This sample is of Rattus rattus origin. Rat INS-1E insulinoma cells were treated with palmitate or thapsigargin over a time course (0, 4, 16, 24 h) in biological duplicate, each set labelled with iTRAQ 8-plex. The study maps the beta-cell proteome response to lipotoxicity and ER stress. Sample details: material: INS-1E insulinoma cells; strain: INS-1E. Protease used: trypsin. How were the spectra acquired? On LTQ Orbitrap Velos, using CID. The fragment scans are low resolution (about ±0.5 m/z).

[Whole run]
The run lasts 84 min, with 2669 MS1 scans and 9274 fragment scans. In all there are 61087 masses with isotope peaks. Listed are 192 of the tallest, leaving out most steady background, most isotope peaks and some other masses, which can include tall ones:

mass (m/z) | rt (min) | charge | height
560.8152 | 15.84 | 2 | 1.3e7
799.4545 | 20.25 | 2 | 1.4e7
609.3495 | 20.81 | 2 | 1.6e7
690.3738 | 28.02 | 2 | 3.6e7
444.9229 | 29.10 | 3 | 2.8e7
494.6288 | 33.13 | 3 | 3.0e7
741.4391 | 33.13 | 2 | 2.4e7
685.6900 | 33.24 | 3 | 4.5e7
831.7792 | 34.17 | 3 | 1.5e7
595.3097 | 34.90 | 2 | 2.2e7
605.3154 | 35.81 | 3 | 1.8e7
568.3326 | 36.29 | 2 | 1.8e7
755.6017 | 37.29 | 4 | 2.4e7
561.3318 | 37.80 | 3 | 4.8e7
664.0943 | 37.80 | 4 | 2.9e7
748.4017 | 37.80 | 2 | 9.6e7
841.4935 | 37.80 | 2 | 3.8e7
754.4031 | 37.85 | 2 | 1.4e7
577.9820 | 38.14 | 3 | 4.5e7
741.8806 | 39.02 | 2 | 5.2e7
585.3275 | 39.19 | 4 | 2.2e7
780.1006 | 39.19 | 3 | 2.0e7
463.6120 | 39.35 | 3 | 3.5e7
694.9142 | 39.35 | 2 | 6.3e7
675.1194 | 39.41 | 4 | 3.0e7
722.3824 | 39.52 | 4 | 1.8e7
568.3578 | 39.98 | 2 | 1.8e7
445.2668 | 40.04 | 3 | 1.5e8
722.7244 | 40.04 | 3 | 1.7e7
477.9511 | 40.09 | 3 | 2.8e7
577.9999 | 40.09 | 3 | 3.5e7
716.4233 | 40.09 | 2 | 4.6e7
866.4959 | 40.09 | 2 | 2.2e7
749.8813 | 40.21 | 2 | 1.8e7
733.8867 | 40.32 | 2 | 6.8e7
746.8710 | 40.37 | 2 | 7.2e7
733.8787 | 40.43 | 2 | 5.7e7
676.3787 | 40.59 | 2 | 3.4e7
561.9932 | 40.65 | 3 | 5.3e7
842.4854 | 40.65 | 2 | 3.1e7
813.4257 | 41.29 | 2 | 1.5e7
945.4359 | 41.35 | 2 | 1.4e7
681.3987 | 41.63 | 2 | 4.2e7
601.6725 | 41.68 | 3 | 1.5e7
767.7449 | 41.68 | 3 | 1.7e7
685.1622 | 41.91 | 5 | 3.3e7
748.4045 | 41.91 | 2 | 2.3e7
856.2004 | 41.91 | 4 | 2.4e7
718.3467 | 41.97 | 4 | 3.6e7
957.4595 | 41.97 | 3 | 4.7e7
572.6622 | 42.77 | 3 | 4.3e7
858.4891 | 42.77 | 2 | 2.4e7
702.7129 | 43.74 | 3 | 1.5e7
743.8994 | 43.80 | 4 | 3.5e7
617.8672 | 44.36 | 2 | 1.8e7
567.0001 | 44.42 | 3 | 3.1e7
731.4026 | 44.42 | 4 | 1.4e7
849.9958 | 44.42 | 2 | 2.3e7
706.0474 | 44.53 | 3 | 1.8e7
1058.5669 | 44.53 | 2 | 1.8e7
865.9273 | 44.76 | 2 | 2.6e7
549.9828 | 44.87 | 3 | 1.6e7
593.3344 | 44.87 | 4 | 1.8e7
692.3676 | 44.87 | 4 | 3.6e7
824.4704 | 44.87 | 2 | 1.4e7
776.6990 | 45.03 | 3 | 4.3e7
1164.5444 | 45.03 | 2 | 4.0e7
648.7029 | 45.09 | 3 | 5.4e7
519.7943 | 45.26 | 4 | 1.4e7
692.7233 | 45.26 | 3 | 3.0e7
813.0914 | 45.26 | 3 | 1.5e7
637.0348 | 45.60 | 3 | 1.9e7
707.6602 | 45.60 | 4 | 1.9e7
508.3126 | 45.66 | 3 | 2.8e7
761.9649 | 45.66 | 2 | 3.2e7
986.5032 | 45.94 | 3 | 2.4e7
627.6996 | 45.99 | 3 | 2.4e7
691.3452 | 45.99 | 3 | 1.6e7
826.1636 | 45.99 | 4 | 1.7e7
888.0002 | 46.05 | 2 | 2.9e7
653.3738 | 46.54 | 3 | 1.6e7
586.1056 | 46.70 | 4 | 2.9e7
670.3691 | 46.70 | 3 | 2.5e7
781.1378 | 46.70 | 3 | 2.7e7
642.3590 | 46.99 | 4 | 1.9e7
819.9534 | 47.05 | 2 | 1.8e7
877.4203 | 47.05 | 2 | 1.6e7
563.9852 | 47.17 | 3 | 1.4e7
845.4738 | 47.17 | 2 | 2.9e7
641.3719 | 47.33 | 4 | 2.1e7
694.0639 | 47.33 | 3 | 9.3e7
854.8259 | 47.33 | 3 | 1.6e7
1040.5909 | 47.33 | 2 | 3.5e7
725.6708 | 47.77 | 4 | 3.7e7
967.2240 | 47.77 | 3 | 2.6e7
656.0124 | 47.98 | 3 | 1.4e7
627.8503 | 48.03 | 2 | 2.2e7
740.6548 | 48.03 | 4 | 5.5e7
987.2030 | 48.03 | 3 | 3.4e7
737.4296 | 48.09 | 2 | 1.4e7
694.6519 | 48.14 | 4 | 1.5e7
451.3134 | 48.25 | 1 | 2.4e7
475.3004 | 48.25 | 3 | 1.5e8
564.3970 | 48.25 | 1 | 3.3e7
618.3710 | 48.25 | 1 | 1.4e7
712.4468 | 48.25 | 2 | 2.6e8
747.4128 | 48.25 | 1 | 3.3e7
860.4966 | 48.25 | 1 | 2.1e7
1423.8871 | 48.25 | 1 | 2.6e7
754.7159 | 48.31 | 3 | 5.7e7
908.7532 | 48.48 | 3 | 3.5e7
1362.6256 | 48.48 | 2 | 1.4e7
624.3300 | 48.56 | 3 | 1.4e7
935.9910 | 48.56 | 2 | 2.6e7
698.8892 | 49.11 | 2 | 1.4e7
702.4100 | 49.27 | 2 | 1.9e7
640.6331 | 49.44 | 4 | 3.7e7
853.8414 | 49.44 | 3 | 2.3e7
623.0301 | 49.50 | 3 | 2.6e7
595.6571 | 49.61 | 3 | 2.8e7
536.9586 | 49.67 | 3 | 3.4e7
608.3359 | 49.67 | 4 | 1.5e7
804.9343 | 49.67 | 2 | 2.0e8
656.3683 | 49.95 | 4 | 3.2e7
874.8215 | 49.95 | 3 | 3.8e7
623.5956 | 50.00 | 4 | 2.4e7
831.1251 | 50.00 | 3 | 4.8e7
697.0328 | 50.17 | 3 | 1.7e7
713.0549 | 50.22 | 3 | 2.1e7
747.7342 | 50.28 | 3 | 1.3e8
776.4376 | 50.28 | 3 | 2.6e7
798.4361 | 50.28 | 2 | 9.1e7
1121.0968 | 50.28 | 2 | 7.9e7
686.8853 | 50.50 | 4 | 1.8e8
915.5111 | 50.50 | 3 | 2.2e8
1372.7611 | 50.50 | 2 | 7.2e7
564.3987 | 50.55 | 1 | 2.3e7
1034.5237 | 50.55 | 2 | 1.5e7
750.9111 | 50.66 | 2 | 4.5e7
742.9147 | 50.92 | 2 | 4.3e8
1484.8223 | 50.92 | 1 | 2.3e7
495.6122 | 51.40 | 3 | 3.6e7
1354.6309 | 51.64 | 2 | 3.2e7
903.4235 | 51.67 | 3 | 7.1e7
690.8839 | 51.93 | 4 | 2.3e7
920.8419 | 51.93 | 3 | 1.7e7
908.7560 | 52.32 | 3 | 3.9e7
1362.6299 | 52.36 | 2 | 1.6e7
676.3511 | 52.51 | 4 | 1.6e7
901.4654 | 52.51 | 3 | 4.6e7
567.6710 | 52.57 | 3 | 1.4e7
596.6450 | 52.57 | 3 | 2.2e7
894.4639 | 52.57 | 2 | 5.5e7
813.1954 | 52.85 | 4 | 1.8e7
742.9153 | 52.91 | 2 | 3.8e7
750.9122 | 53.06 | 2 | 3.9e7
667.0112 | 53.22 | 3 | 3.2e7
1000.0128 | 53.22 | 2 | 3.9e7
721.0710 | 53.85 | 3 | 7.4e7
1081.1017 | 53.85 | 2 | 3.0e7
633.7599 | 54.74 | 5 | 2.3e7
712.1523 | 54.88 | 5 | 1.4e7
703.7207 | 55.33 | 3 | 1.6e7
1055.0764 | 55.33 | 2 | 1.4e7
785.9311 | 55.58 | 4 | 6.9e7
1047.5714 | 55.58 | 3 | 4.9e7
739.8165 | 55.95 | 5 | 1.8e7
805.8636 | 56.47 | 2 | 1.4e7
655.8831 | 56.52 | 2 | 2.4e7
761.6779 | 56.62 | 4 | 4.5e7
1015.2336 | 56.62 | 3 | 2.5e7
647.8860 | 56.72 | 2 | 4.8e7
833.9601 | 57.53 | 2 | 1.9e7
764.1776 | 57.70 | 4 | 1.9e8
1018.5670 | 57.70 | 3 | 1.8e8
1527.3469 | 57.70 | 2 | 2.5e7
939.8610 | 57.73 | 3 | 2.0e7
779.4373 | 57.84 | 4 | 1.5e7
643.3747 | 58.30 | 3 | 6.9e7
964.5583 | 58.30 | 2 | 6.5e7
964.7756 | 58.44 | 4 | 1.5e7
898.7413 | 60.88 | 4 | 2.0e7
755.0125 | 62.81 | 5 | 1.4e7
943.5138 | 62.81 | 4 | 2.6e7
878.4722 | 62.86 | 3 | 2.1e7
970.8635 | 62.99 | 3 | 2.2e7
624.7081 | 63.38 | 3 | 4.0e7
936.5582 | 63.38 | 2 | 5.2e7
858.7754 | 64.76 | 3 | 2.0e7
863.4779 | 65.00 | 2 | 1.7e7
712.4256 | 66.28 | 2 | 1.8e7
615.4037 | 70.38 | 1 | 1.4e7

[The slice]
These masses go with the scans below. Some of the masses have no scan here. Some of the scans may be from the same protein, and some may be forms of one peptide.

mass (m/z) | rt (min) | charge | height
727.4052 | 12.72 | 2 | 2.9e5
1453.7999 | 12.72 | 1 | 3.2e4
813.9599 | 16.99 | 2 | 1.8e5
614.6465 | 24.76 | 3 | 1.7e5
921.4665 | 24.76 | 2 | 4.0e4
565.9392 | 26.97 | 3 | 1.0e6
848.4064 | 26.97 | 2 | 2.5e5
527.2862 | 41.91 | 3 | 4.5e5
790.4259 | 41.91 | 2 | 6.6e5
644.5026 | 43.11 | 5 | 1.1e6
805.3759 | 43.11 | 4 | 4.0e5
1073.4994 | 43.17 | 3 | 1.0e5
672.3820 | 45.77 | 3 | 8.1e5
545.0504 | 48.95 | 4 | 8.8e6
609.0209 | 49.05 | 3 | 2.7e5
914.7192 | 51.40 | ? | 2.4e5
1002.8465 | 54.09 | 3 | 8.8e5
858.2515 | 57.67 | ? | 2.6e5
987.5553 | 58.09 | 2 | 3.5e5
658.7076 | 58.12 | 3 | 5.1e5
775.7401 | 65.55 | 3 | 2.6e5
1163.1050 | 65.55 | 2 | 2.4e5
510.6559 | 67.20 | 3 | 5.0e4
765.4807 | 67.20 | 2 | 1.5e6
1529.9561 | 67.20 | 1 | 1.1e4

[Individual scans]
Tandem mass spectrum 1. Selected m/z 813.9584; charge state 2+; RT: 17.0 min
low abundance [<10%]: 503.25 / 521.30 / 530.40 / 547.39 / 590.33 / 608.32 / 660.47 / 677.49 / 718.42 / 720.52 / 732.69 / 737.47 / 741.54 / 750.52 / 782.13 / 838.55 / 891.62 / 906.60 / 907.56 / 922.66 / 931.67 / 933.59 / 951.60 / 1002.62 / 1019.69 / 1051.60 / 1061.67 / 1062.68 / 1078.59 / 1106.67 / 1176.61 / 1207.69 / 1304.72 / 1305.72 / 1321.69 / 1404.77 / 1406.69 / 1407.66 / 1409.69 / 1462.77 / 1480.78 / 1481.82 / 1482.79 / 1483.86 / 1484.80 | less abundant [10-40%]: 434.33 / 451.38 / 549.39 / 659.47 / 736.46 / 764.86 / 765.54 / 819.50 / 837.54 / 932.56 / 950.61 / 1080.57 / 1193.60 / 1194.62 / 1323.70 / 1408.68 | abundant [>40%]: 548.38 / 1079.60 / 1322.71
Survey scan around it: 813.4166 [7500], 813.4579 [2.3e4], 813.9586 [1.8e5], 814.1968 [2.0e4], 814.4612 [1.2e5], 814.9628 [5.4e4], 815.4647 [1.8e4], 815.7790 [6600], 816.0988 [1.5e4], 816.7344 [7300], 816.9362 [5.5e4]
Candidate: (+304.21)-ESSQTIEPK(+304.21)
Conf.: 99%
Close rivals: none
From: Synaptojanin-1 (Synj1, Q62910, Rattus norvegicus)
Fragment annotation:
  434.33 b1
  451.38 y1
  503.25 b2-H2O
  521.30 b2
  530.40 y2-H2O
  548.38 y2
  549.39 y2 13C
  590.33 b3-H2O
  608.32 b3
  659.47 y3-H2O
  677.49 y3
  718.42 b4-H2O
  736.46 b4
  737.47 b4 13C
  819.50 b5-H2O
  837.54 b5
  838.55 b5 13C
  891.62 y5
  922.66 a6
  932.56 b6-H2O
  950.61 b6
  951.60 b6 13C
  1002.62 y6-NH3
  1019.69 y6
  1051.60 a7
  1061.67 b7-H2O
  1079.60 b7
  1080.57 b7 13C
  1106.67 y7
  1193.60 y8
  1194.62 y8 13C

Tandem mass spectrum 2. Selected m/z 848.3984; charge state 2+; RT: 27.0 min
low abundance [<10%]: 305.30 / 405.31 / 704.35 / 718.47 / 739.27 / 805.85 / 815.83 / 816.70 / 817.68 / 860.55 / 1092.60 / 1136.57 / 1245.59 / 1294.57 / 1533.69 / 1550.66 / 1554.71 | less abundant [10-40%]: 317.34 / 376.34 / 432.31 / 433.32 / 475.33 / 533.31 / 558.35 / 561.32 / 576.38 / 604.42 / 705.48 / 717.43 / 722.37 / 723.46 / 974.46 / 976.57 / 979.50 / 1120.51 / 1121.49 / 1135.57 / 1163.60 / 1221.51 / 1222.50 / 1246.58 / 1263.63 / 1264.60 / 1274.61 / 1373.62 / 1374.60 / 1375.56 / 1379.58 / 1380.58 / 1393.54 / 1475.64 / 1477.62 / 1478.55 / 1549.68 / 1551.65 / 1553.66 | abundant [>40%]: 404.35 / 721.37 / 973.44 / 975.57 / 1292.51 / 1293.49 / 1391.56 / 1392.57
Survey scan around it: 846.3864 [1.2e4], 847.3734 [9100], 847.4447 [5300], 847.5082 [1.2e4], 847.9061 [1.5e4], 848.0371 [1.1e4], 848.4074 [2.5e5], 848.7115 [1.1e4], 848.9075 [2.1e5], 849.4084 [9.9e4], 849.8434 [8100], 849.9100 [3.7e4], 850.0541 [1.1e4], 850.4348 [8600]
Candidate: (+304.21)-VATFHDC(+57.02)EDAAR
Conf.: 90%
Close rivals: none
From: Dolichol-phosphate mannosyltransferase subunit 3 (Dpm3, D3ZIJ5, Rattus norvegicus)
Fragment annotation:
  317.34 y3
  376.34 a1
  404.35 b1
  405.31 b1 13C
  432.31 y4
  475.33 b2
  558.35 b3-H2O
  561.32 y5
  576.38 b3
  704.35 y6-NH3
  705.48 b4-H2O
  721.37 y6
  722.37 y6 13C
  723.46 b4
  860.55 b5
  973.44 y8
  974.46 y8 13C
  975.57 b6
  976.57 b6 13C
  1120.51 y9
  1121.49 y9 13C
  1135.57 b7
  1136.57 b7 13C
  1221.51 y10
  1222.50 y10 13C
  1246.58 b8-H2O
  1292.51 y11
  1293.49 y11 13C
  1379.58 b9
  1380.58 b9 13C

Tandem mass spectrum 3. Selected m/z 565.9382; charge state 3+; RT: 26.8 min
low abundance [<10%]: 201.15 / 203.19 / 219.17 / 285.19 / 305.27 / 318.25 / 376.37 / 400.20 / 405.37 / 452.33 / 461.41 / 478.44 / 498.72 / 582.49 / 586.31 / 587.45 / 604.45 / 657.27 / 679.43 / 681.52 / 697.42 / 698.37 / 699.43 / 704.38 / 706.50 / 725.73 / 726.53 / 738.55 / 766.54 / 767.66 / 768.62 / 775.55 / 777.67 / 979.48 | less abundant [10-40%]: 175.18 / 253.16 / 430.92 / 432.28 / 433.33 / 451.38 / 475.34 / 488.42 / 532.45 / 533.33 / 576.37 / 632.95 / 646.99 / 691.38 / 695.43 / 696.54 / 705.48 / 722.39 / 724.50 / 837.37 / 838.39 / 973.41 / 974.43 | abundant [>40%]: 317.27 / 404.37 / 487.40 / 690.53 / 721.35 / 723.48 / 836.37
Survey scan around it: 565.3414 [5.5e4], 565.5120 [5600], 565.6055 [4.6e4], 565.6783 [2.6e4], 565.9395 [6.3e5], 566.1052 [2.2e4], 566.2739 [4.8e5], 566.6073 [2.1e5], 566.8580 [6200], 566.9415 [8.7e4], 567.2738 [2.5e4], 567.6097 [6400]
The same neutral mass as scan 2, in a different charge state and at about the same time. The peaks in common include scan 2's b1, b2, b3, b4, y3, y4, y6 and y8.
Candidate: (+304.21)-VATFHDC(+57.02)EDAAR
Conf.: 99%
Close rivals: none
From: Dolichol-phosphate mannosyltransferase subunit 3 (Dpm3, D3ZIJ5, Rattus norvegicus)
Fragment annotation:
  175.18 y1
  317.27 y3
  376.37 a1
  404.37 b1
  405.37 b1 13C
  430.92 b5++
  432.28 y4
  433.33 y4 13C
  475.34 b2
  487.40 y8++
  576.37 b3
  632.95 b8++
  646.99 y11++
  681.52 b9-H2O++
  690.53 b9++
  695.43 a4
  704.38 y6-NH3
  705.48 b4-H2O
  706.50 b4-H2O 13C
  721.35 y6
  722.39 y6 13C
  723.48 b4
  724.50 b4 13C
  836.37 y7
  837.37 y7 13C
  973.41 y8
  974.43 y8 13C

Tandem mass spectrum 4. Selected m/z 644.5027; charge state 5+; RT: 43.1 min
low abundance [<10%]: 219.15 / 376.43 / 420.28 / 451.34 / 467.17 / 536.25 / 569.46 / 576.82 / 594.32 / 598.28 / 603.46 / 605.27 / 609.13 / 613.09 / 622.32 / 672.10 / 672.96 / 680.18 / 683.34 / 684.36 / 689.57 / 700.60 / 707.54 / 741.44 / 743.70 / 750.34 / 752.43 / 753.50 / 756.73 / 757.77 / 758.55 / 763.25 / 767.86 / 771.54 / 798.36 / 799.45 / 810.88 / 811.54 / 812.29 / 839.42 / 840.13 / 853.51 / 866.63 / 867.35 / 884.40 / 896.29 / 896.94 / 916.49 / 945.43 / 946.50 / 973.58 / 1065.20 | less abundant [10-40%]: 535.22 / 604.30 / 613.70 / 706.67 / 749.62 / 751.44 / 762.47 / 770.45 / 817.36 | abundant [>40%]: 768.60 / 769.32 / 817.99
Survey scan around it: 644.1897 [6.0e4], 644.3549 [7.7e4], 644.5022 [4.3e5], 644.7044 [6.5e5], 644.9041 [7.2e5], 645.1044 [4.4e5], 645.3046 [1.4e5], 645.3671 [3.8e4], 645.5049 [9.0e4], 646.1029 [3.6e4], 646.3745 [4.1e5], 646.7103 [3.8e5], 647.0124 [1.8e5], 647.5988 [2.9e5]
Candidate: (+304.21)-DDSFFGETSHNYHK(+304.21)FDSEYER
Conf.: 99%
Close rivals: none
From: Matrin-3 (Matr3, P43244, Rattus norvegicus)
Fragment annotation:
  420.28 b1
  467.17 y3
  535.22 b2
  536.25 b2 13C
  594.32 a3
  604.30 b3-H2O
  605.27 b3-H2O 13C
  622.32 b3
  672.96 y13+++
  683.34 y5
  684.36 y5 13C
  706.67 y14+++
  741.44 a4
  749.62 y15+++
  751.44 b4-H2O
  752.43 b4-H2O 13C
  762.47 b11-H2O++ or y16-H2O+++
  768.60 y16+++
  769.32 b4
  770.45 b4 13C
  798.36 y6
  799.45 y6 13C
  817.36 y17+++
  916.49 b5
  945.43 y7
  946.50 y7 13C
  973.58 b6

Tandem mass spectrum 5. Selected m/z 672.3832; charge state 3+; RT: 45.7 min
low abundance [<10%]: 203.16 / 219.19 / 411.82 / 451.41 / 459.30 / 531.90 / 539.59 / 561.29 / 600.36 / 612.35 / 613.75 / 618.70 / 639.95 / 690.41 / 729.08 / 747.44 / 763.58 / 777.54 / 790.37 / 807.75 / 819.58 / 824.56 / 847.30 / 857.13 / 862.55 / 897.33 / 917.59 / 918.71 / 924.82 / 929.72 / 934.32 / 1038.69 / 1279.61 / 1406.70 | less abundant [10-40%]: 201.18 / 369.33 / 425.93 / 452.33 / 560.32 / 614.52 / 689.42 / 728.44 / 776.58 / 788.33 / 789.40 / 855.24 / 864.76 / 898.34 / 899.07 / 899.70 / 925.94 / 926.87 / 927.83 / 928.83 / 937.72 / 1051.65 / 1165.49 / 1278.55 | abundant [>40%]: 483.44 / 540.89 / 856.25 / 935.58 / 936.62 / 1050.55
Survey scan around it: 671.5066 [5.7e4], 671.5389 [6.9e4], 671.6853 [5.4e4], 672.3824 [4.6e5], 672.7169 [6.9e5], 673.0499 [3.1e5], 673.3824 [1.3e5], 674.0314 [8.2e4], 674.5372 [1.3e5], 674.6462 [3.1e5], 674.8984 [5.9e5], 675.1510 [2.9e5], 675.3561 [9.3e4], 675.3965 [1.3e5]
Candidate: (+304.21)-K(+304.21)LDDFVETGNIR
Conf.: 99%
Close rivals: none
From: Lysosome membrane protein 2 (Scarb2, P27615, Rattus norvegicus)
Fragment annotation:
  369.33 b1++
  425.93 b2++
  459.30 y4
  483.44 b3++
  540.89 b4++
  560.32 y5
  561.29 y5 13C
  614.52 b5++
  639.95 y11++
  689.42 y6
  690.41 y6 13C
  728.44 b7++
  788.33 y7
  789.40 y7 13C
  807.75 b9++
  864.76 b10++
  917.59 y8-H2O
  935.58 y8
  936.62 y8 13C
  1050.55 y9
  1051.65 y9 13C
  1165.49 y10
  1278.55 y11
  1279.61 y11 13C

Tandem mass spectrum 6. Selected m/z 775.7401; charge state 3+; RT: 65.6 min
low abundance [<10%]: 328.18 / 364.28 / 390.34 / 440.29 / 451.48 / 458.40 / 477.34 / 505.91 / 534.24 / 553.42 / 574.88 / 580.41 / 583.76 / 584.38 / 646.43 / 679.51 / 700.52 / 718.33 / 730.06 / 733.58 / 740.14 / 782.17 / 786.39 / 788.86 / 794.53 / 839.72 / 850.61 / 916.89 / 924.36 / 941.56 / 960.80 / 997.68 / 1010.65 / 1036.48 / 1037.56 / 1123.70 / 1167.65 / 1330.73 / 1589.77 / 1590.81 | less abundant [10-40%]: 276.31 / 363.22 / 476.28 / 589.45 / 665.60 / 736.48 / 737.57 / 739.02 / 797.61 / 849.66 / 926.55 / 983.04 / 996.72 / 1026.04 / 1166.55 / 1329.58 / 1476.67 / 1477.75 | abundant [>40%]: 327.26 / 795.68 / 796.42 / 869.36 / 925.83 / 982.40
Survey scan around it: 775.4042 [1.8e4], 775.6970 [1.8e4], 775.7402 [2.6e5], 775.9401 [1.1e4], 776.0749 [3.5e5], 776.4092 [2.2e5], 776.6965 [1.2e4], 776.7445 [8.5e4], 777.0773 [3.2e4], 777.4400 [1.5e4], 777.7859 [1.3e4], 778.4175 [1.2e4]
Candidate: (+304.21)-TFNEPGSEYFIFLLSTR
Conf.: 99%
Close rivals: none
From: SWI/SNF-related matrix-associated actin-dependent regulator of chromatin subfamily A member 4 (Smarca4, Q8K1P7, Rattus norvegicus)
Fragment annotation:
  276.31 y2
  363.22 y3
  364.28 y3 13C
  476.28 y4
  477.34 y4 13C
  553.42 b2
  574.88 b8-H2O++
  580.41 y9++
  583.76 b8++
  589.45 y5
  665.60 b9++
  679.51 y11-H2O++
  730.06 b10-H2O++
  736.48 y6
  737.57 y6 13C
  739.02 b10++
  786.39 b11-H2O++
  795.68 b11++
  796.42 b4
  797.61 b4 13C
  849.66 y7
  850.61 y7 13C
  869.36 b12++
  925.83 b13++
  982.40 b14++
  996.72 y8
  997.68 y8 13C
  1037.56 b7
  1166.55 b8
  1167.65 b8 13C
  1329.58 b9
  1330.73 b9 13C
  1476.67 b10
  1477.75 b10 13C
  1589.77 b11
  1590.81 b11 13C

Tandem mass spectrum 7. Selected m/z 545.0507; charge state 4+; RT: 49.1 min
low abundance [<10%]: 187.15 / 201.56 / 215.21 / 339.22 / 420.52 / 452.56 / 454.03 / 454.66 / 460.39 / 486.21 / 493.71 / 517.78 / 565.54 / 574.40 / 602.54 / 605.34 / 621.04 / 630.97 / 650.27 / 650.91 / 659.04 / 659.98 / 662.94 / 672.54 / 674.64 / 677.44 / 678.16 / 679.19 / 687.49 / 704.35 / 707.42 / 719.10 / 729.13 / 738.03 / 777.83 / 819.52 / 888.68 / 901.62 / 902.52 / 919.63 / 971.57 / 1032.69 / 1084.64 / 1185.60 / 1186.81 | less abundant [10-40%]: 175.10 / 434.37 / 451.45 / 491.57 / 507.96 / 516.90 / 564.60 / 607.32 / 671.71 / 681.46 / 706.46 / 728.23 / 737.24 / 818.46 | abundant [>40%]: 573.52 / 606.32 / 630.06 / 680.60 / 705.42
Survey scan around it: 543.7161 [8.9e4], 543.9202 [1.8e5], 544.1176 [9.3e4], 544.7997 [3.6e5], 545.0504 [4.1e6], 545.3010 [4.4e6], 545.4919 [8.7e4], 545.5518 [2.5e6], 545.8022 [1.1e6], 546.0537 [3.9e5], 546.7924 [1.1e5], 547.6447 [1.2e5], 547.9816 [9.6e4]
Candidate: (+304.21)-EGDVLTLLESEREARR
Conf.: 99%
Close rivals: none
From: Small ribosomal subunit protein eS28 (Rps28, P62859, Rattus norvegicus)
Fragment annotation:
  175.10 y1
  434.37 b1
  507.96 y8-H2O++
  516.90 y8++
  564.60 b8-H2O++ or y9-H2O++
  573.52 y9++ or b8++
  606.32 b3
  607.32 b3 13C
  621.04 y10-H2O++
  630.06 y10++
  677.44 a4
  680.60 y11++
  705.42 b4
  706.46 b4 13C
  728.23 y12-H2O++
  737.24 y12++ or b11-H2O++
  818.46 b5
  819.52 b5 13C
  888.68 b13++
  901.62 b6-H2O
  902.52 b6-H2O 13C
  919.63 b6

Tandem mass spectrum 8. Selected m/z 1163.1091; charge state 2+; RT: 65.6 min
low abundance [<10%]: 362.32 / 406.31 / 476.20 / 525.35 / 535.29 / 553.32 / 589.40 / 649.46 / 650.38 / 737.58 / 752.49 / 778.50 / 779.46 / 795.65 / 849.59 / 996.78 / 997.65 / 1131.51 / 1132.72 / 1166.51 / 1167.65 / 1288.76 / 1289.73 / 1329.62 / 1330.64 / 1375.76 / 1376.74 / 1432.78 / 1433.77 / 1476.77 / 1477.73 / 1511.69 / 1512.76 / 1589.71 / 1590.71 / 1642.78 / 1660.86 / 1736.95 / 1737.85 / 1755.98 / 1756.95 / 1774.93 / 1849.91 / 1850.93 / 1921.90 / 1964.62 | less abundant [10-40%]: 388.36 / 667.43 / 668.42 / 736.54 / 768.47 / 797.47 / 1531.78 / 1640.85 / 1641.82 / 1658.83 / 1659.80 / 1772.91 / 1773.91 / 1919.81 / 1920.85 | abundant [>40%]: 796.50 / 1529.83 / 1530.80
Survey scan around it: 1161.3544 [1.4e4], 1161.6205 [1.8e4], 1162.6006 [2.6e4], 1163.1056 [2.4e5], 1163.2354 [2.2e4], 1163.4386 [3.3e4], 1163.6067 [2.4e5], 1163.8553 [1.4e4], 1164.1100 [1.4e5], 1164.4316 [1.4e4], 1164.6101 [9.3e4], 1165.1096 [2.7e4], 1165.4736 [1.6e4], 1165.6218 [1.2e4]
The same neutral mass as scan 6, at another charge and at about the same time. Shared peaks include scan 6's b8, b9, b10, b11, y4, y5, y6 and y7.
Candidate: (+304.21)-TFNEPGSEYFIFLLSTR
Conf.: 99%
Close rivals: none
From: SWI/SNF-related matrix-associated actin-dependent regulator of chromatin subfamily A member 4 (Smarca4, Q8K1P7, Rattus norvegicus)
Fragment annotation:
  406.31 b1
  476.20 y4
  525.35 a2
  535.29 b2-H2O
  553.32 b2
  589.40 y5
  649.46 b3-H2O
  667.43 b3
  668.42 b3 13C
  736.54 y6
  737.58 y6 13C
  768.47 a4
  778.50 b4-H2O
  796.50 b4
  797.47 b4 13C
  849.59 y7
  1166.51 b8
  1288.76 y10
  1289.73 y10 13C
  1329.62 b9
  1330.64 b9 13C
  1375.76 y11
  1376.74 y11 13C
  1432.78 y12
  1433.77 y12 13C
  1476.77 b10
  1477.73 b10 13C
  1512.76 y13-NH3
  1529.83 y13
  1530.80 y13 13C
  1589.71 b11
  1590.71 b11 13C
  1640.85 y14-H2O
  1641.82 y14-NH3
  1642.78 y14-NH3 13C
  1658.83 y14
  1659.80 y14 13C
  1736.95 b12
  1755.98 y15-NH3
  1756.95 y15-NH3 13C
  1772.91 y15
  1773.91 y15 13C
  1849.91 b13
  1850.93 b13 13C
  1919.81 y16
  1920.85 y16 13C

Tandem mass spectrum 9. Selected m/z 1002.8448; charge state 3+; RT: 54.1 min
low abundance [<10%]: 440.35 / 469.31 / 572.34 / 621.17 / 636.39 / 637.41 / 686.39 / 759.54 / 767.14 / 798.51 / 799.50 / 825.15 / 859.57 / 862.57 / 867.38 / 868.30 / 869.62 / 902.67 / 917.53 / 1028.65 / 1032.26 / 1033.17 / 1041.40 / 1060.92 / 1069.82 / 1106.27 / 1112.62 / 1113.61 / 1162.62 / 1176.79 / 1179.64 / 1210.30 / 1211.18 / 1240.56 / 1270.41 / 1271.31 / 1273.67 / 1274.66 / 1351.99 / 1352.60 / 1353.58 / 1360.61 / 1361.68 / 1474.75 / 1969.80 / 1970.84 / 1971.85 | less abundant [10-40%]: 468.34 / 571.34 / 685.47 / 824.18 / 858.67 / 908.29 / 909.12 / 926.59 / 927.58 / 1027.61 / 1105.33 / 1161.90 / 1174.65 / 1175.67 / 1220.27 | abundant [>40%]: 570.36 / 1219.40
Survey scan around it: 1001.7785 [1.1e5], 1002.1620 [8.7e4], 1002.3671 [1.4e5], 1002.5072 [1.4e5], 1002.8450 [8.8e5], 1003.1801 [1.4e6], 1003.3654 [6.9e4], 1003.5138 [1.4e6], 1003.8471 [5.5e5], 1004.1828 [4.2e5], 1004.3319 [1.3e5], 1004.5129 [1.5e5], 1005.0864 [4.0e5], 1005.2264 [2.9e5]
Candidate: (+304.21)-YPAPEHLQEYNSVFTGALDPGLQR
Conf.: 99%
Close rivals: none
From: WASH complex subunit 1 (Washc1, B2RYF7, Rattus norvegicus)
Fragment annotation:
  440.35 a1
  468.34 b1
  469.31 b1 13C
  570.36 y5
  571.34 y5 13C
  636.39 b3
  685.47 y6 or b9++
  767.14 b10++
  798.51 y7
  799.50 y7 13C
  824.18 b11++
  858.67 b12-H2O++
  862.57 b5
  869.62 y8
  908.29 b13-H2O++
  926.59 y9
  927.58 y9 13C
  1027.61 y10
  1028.65 y10 13C
  1032.26 b15-H2O++
  1069.82 b16++
  1105.33 b17++
  1112.62 b7
  1113.61 b7 13C
  1161.90 b18++
  1174.65 y11
  1175.67 y11 13C
  1210.30 b19-H2O++
  1219.40 b19++
  1270.41 y23++
  1273.67 y12
  1274.66 y12 13C
  1474.75 y14

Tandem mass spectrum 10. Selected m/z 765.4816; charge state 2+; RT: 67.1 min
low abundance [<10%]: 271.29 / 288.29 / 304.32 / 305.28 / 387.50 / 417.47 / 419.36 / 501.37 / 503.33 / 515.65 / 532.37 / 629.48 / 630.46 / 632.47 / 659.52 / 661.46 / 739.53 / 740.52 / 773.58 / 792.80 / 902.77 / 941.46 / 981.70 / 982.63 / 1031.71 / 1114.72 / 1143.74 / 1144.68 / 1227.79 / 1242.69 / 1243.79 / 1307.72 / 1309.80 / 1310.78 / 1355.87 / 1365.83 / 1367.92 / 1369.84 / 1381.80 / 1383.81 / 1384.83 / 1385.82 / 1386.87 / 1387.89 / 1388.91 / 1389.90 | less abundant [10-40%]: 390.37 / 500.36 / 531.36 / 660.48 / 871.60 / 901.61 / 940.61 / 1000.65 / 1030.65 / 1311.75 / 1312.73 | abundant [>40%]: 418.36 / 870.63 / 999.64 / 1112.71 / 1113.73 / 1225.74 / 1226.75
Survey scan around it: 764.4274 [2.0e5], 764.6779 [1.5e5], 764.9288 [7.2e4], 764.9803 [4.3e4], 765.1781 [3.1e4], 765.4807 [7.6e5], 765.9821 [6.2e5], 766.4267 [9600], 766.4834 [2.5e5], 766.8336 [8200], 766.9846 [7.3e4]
Candidate: (+304.21)-LLELQELVLR
Conf.: 99%
Close rivals: none
From: Golgin subfamily A member 2 (Golga2, Q62839, Rattus norvegicus)
Fragment annotation:
  271.29 y2-NH3
  288.29 y2
  390.37 a1
  418.36 b1
  419.36 b1 13C
  500.36 y4
  501.37 y4 13C
  503.33 a2
  531.36 b2
  532.37 b2 13C
  629.48 y5
  630.46 y5 13C
  632.47 a3
  660.48 b3
  661.46 b3 13C
  739.53 y6-H2O
  740.52 y6-NH3
  773.58 b4
  870.63 y7
  871.60 y7 13C
  901.61 b5
  902.77 b5 13C
  981.70 y8-H2O
  999.64 y8
  1000.65 y8 13C
  1030.65 b6
  1031.71 b6 13C
  1112.71 y9
  1113.73 y9 13C
  1143.74 b7
  1144.68 b7 13C
  1225.74 b8-NH3
  1226.75 b8-NH3 13C
  1242.69 b8
  1243.79 b8 13C
  1355.87 b9

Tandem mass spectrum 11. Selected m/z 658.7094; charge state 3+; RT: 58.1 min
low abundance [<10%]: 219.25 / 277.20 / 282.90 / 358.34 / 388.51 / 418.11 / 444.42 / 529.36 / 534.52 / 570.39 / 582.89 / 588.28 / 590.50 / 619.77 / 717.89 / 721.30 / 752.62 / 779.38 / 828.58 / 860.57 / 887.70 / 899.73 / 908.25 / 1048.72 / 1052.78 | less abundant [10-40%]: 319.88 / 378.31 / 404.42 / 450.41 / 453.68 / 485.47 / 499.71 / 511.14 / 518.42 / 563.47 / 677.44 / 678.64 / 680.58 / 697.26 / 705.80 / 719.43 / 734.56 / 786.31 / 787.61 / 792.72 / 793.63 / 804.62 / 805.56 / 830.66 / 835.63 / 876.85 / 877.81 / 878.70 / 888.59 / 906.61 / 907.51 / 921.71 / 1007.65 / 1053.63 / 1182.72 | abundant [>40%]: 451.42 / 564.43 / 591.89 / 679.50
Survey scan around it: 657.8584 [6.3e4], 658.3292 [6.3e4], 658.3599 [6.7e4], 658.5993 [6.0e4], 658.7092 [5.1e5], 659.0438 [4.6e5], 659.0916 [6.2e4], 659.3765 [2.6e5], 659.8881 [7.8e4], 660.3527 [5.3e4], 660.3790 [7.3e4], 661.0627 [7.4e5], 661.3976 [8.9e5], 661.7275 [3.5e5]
Candidate: (+304.21)-VC(+57.02)GLATFEIDLK(+304.21)
Conf.: 99%
Close rivals: none
From: Density-regulated protein (Denr, B0BNB2, Rattus norvegicus)
Fragment annotation:
  282.90 y2++ or b2++
  404.42 b1
  451.42 y1
  518.42 b7-H2O++
  564.43 b2 or y2
  582.89 b8-H2O++
  591.89 b8++
  677.44 y9++
  679.50 y3
  680.58 y3 13C
  705.80 b10++ or y10++
  734.56 b4
  786.31 y11++
  787.61 b5-H2O
  792.72 y4
  793.63 y4 13C
  805.56 b5
  888.59 b6-H2O
  906.61 b6
  907.51 b6 13C
  921.71 y5
  1053.63 b7
  1182.72 b8

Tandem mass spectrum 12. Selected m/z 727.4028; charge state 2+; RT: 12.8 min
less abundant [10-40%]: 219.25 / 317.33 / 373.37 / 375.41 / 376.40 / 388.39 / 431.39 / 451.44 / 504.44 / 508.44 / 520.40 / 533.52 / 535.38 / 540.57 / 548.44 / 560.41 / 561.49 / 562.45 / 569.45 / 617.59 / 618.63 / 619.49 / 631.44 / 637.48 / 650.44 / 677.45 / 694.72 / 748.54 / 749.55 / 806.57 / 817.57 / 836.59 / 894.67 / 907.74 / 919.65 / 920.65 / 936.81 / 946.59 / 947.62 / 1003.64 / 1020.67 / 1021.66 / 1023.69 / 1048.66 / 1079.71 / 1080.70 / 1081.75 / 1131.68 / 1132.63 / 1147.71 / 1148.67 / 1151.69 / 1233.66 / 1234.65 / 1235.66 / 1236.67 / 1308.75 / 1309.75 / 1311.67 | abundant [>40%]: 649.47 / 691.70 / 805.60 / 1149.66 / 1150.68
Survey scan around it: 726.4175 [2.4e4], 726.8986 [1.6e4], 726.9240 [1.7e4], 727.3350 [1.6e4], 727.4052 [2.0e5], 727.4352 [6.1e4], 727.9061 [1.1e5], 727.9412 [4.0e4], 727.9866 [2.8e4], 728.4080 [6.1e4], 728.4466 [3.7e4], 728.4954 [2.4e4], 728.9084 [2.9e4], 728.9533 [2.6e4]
Candidate: (+304.21)-TENPAEGK(+304.21)
Conf.: 99%
Close rivals: none
From: Matrin-3 (Matr3, P43244, Rattus norvegicus)
Fragment annotation:
  451.44 y1
  508.44 y2
  535.38 b2
  631.44 b3-H2O
  637.48 y3
  649.47 b3
  650.44 b3 13C
  805.60 y5
  806.57 y5 13C
  817.57 b5
  919.65 y6
  920.65 y6 13C
  946.59 b6
  947.62 b6 13C
  1003.64 b7
  1048.66 y7

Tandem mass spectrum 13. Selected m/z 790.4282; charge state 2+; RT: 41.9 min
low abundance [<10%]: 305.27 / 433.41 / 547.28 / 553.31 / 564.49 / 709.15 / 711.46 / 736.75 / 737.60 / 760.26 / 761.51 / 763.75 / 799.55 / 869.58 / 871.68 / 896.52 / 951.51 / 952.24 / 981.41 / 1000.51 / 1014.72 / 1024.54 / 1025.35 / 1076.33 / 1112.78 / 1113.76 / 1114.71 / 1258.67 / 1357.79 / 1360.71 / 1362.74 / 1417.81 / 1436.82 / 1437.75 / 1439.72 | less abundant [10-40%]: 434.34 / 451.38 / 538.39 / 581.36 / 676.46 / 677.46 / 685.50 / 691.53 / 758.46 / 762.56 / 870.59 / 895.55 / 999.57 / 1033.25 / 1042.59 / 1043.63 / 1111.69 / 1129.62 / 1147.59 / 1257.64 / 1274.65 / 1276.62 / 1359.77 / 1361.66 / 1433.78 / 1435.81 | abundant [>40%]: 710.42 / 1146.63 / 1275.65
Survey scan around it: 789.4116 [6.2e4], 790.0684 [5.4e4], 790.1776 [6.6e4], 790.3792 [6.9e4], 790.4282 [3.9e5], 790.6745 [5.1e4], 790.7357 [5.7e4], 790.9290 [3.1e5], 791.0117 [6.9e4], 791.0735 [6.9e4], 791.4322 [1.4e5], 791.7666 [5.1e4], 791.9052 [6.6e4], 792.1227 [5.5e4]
Candidate: (+304.21)-EFEANFSK(+304.21)
Conf.: 99%
Close rivals: none
From: Transcription termination factor 2, mitochondrial (Mterf2, Q5XIE2, Rattus norvegicus)
Fragment annotation:
  433.41 y1-H2O
  434.34 b1
  451.38 y1
  538.39 y2
  553.31 a2
  581.36 b2
  685.50 y3
  710.42 b3
  711.46 b3 13C
  799.55 y4
  870.59 y5
  871.68 y5 13C
  895.55 b5
  896.52 b5 13C
  999.57 y6
  1000.51 y6 13C
  1024.54 b6-H2O
  1042.59 b6
  1043.63 b6 13C
  1111.69 b7-H2O
  1112.78 b7-H2O 13C
  1129.62 b7
  1146.63 y7
  1147.59 y7 13C

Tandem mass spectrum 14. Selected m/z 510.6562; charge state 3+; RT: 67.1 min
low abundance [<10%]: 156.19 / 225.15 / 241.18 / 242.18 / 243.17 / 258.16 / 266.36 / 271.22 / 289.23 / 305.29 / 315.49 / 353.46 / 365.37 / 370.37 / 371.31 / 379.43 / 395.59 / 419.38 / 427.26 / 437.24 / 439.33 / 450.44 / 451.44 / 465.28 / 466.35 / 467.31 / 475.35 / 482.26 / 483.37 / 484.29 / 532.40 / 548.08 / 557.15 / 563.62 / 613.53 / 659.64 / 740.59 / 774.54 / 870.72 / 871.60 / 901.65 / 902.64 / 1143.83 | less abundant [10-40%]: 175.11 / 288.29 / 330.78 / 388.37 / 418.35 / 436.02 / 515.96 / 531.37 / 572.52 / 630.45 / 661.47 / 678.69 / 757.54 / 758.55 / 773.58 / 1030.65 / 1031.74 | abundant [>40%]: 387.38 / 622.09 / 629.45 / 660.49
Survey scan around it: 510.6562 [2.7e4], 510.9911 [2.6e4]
The same neutral mass as scan 10, in a different charge state and at about the same time. Recurring here: that scan's b3, b4, b5, b6, b7, y2, y5 and y7.
Candidate: (+304.21)-LLELQELVLR
Conf.: 99%
Close rivals: none
From: Golgin subfamily A member 2 (Golga2, Q62839, Rattus norvegicus)
Fragment annotation:
  175.11 y1
  271.22 y2-NH3
  288.29 y2
  315.49 y5++
  330.78 b3++
  370.37 y6-H2O++ or y3-NH3
  379.43 y6++
  387.38 y3
  388.37 y3 13C
  418.35 b1
  419.38 b1 13C
  436.02 y7++
  451.44 b5++
  483.37 y4-NH3
  515.96 b6++
  531.37 b2
  532.40 b2 13C
  572.52 b7++
  622.09 b8++
  629.45 y5
  630.45 y5 13C
  660.49 b3
  661.47 b3 13C
  678.69 b9++
  757.54 y6
  758.55 y6 13C
  773.58 b4
  774.54 b4 13C
  870.72 y7
  871.60 y7 13C
  901.65 b5
  902.64 b5 13C
  1030.65 b6
  1031.74 b6 13C
  1143.83 b7

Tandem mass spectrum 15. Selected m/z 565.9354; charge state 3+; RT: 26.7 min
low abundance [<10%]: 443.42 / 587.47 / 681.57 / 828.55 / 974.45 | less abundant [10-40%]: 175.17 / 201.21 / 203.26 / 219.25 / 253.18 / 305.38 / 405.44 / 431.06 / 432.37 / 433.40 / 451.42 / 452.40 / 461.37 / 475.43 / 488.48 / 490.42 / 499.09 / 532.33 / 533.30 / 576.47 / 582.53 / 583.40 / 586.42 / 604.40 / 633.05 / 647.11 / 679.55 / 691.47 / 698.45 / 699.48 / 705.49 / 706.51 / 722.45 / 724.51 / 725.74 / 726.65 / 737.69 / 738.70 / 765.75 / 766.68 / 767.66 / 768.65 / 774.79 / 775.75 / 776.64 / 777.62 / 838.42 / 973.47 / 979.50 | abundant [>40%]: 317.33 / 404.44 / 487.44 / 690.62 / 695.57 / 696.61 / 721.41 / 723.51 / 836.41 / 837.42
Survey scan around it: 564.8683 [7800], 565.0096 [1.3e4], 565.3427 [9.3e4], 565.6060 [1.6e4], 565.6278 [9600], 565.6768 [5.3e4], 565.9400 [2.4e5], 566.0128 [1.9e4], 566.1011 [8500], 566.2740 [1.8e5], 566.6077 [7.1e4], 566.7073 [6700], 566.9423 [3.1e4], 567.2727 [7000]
Same neutral mass as scan 2, at another charge and at about the same time. Recurring here: scan 2's b1, b2, b3, b4, y3, y4, y6 and y8.
Candidate: (+304.21)-VATFHDC(+57.02)EDAAR
Conf.: 99%
Close rivals: none
From: Dolichol-phosphate mannosyltransferase subunit 3 (Dpm3, D3ZIJ5, Rattus norvegicus)
Fragment annotation:
  175.17 y1
  317.33 y3
  404.44 b1
  405.44 b1 13C
  431.06 b5++
  432.37 y4
  475.43 b2
  487.44 y8++
  576.47 b3
  633.05 b8++
  647.11 y11++
  681.57 b9-H2O++
  690.62 b9++
  705.49 b4-H2O
  706.51 b4-H2O 13C
  721.41 y6
  722.45 y6 13C
  723.51 b4
  724.51 b4 13C
  836.41 y7
  837.42 y7 13C
  973.47 y8
  974.45 y8 13C

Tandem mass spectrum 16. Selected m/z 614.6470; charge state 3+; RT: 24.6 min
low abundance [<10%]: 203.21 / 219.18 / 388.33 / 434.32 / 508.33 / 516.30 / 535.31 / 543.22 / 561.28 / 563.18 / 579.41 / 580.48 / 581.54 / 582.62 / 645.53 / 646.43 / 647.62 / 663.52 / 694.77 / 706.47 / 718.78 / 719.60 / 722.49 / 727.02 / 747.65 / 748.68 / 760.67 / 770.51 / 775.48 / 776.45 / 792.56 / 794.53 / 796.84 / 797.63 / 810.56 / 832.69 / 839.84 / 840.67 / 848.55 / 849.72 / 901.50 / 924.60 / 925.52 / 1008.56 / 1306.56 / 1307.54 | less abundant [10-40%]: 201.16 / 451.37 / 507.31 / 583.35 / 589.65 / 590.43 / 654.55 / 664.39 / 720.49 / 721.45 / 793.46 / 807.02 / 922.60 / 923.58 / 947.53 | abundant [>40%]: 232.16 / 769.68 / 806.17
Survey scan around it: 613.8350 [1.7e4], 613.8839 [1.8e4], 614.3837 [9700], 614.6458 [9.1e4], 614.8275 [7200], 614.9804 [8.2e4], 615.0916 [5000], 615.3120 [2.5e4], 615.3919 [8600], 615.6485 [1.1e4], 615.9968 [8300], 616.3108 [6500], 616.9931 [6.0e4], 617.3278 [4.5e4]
Candidate: (+304.21)-TEEGPTLSYGRDGR
Conf.: 99%
Close rivals: none
From: Matrin-3 (Matr3, P43244, Rattus norvegicus)
Fragment annotation:
  232.16 y2
  507.31 a2
  535.31 b2
  543.22 y5-NH3
  561.28 y10++
  589.65 y11++
  654.55 y12++
  664.39 b3
  718.78 y13++
  796.84 b12-H2O++
  806.17 b12++
  810.56 y7
  901.50 b6-H2O

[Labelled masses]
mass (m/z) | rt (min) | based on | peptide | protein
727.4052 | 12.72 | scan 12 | (+304.21)-TENPAEGK(+304.21) | Matr3
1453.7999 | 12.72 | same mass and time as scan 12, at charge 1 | (+304.21)-TENPAEGK(+304.21) | Matr3
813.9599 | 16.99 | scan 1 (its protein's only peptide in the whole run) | (+304.21)-ESSQTIEPK(+304.21) | Synj1 (rests on one peptide)
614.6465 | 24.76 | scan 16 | (+304.21)-TEEGPTLSYGRDGR | Matr3
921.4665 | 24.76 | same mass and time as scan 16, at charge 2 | (+304.21)-TEEGPTLSYGRDGR | Matr3
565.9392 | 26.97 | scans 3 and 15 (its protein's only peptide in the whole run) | (+304.21)-VATFHDC(+57.02)EDAAR | Dpm3 (rests on one peptide)
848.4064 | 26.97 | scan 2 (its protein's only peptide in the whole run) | (+304.21)-VATFHDC(+57.02)EDAAR | Dpm3 (rests on one peptide)
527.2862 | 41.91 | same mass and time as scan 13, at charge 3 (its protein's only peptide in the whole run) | (+304.21)-EFEANFSK(+304.21) | Mterf2 (rests on one peptide)
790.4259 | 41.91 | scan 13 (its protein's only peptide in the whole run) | (+304.21)-EFEANFSK(+304.21) | Mterf2 (rests on one peptide)
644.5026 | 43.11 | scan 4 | (+304.21)-DDSFFGETSHNYHK(+304.21)FDSEYER | Matr3
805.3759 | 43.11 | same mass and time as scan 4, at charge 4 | (+304.21)-DDSFFGETSHNYHK(+304.21)FDSEYER | Matr3
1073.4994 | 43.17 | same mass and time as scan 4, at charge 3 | (+304.21)-DDSFFGETSHNYHK(+304.21)FDSEYER | Matr3
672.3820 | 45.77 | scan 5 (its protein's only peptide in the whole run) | (+304.21)-K(+304.21)LDDFVETGNIR | Scarb2 (rests on one peptide)
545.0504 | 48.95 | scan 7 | (+304.21)-EGDVLTLLESEREARR | Rps28
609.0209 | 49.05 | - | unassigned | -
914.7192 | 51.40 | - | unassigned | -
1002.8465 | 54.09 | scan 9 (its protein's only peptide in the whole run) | (+304.21)-YPAPEHLQEYNSVFTGALDPGLQR | Washc1 (rests on one peptide)
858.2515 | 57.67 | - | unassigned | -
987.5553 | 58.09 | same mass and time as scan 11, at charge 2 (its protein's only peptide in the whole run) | (+304.21)-VC(+57.02)GLATFEIDLK(+304.21) | Denr (rests on one peptide)
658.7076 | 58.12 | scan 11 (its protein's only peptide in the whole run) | (+304.21)-VC(+57.02)GLATFEIDLK(+304.21) | Denr (rests on one peptide)
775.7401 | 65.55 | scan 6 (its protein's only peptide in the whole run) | (+304.21)-TFNEPGSEYFIFLLSTR | Smarca4 (rests on one peptide)
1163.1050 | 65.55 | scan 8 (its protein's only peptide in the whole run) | (+304.21)-TFNEPGSEYFIFLLSTR | Smarca4 (rests on one peptide)
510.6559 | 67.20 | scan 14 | (+304.21)-LLELQELVLR | Golga2
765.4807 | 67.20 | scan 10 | (+304.21)-LLELQELVLR | Golga2
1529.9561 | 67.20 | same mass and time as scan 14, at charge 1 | (+304.21)-LLELQELVLR | Golga2

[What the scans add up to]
- Scans 4, 12 and 16: 3 peptides of Matrin-3 (Matr3, P43244, Rattus norvegicus). These scans cover residues 150-163, 232-252 and 618-625 of its 845 residues.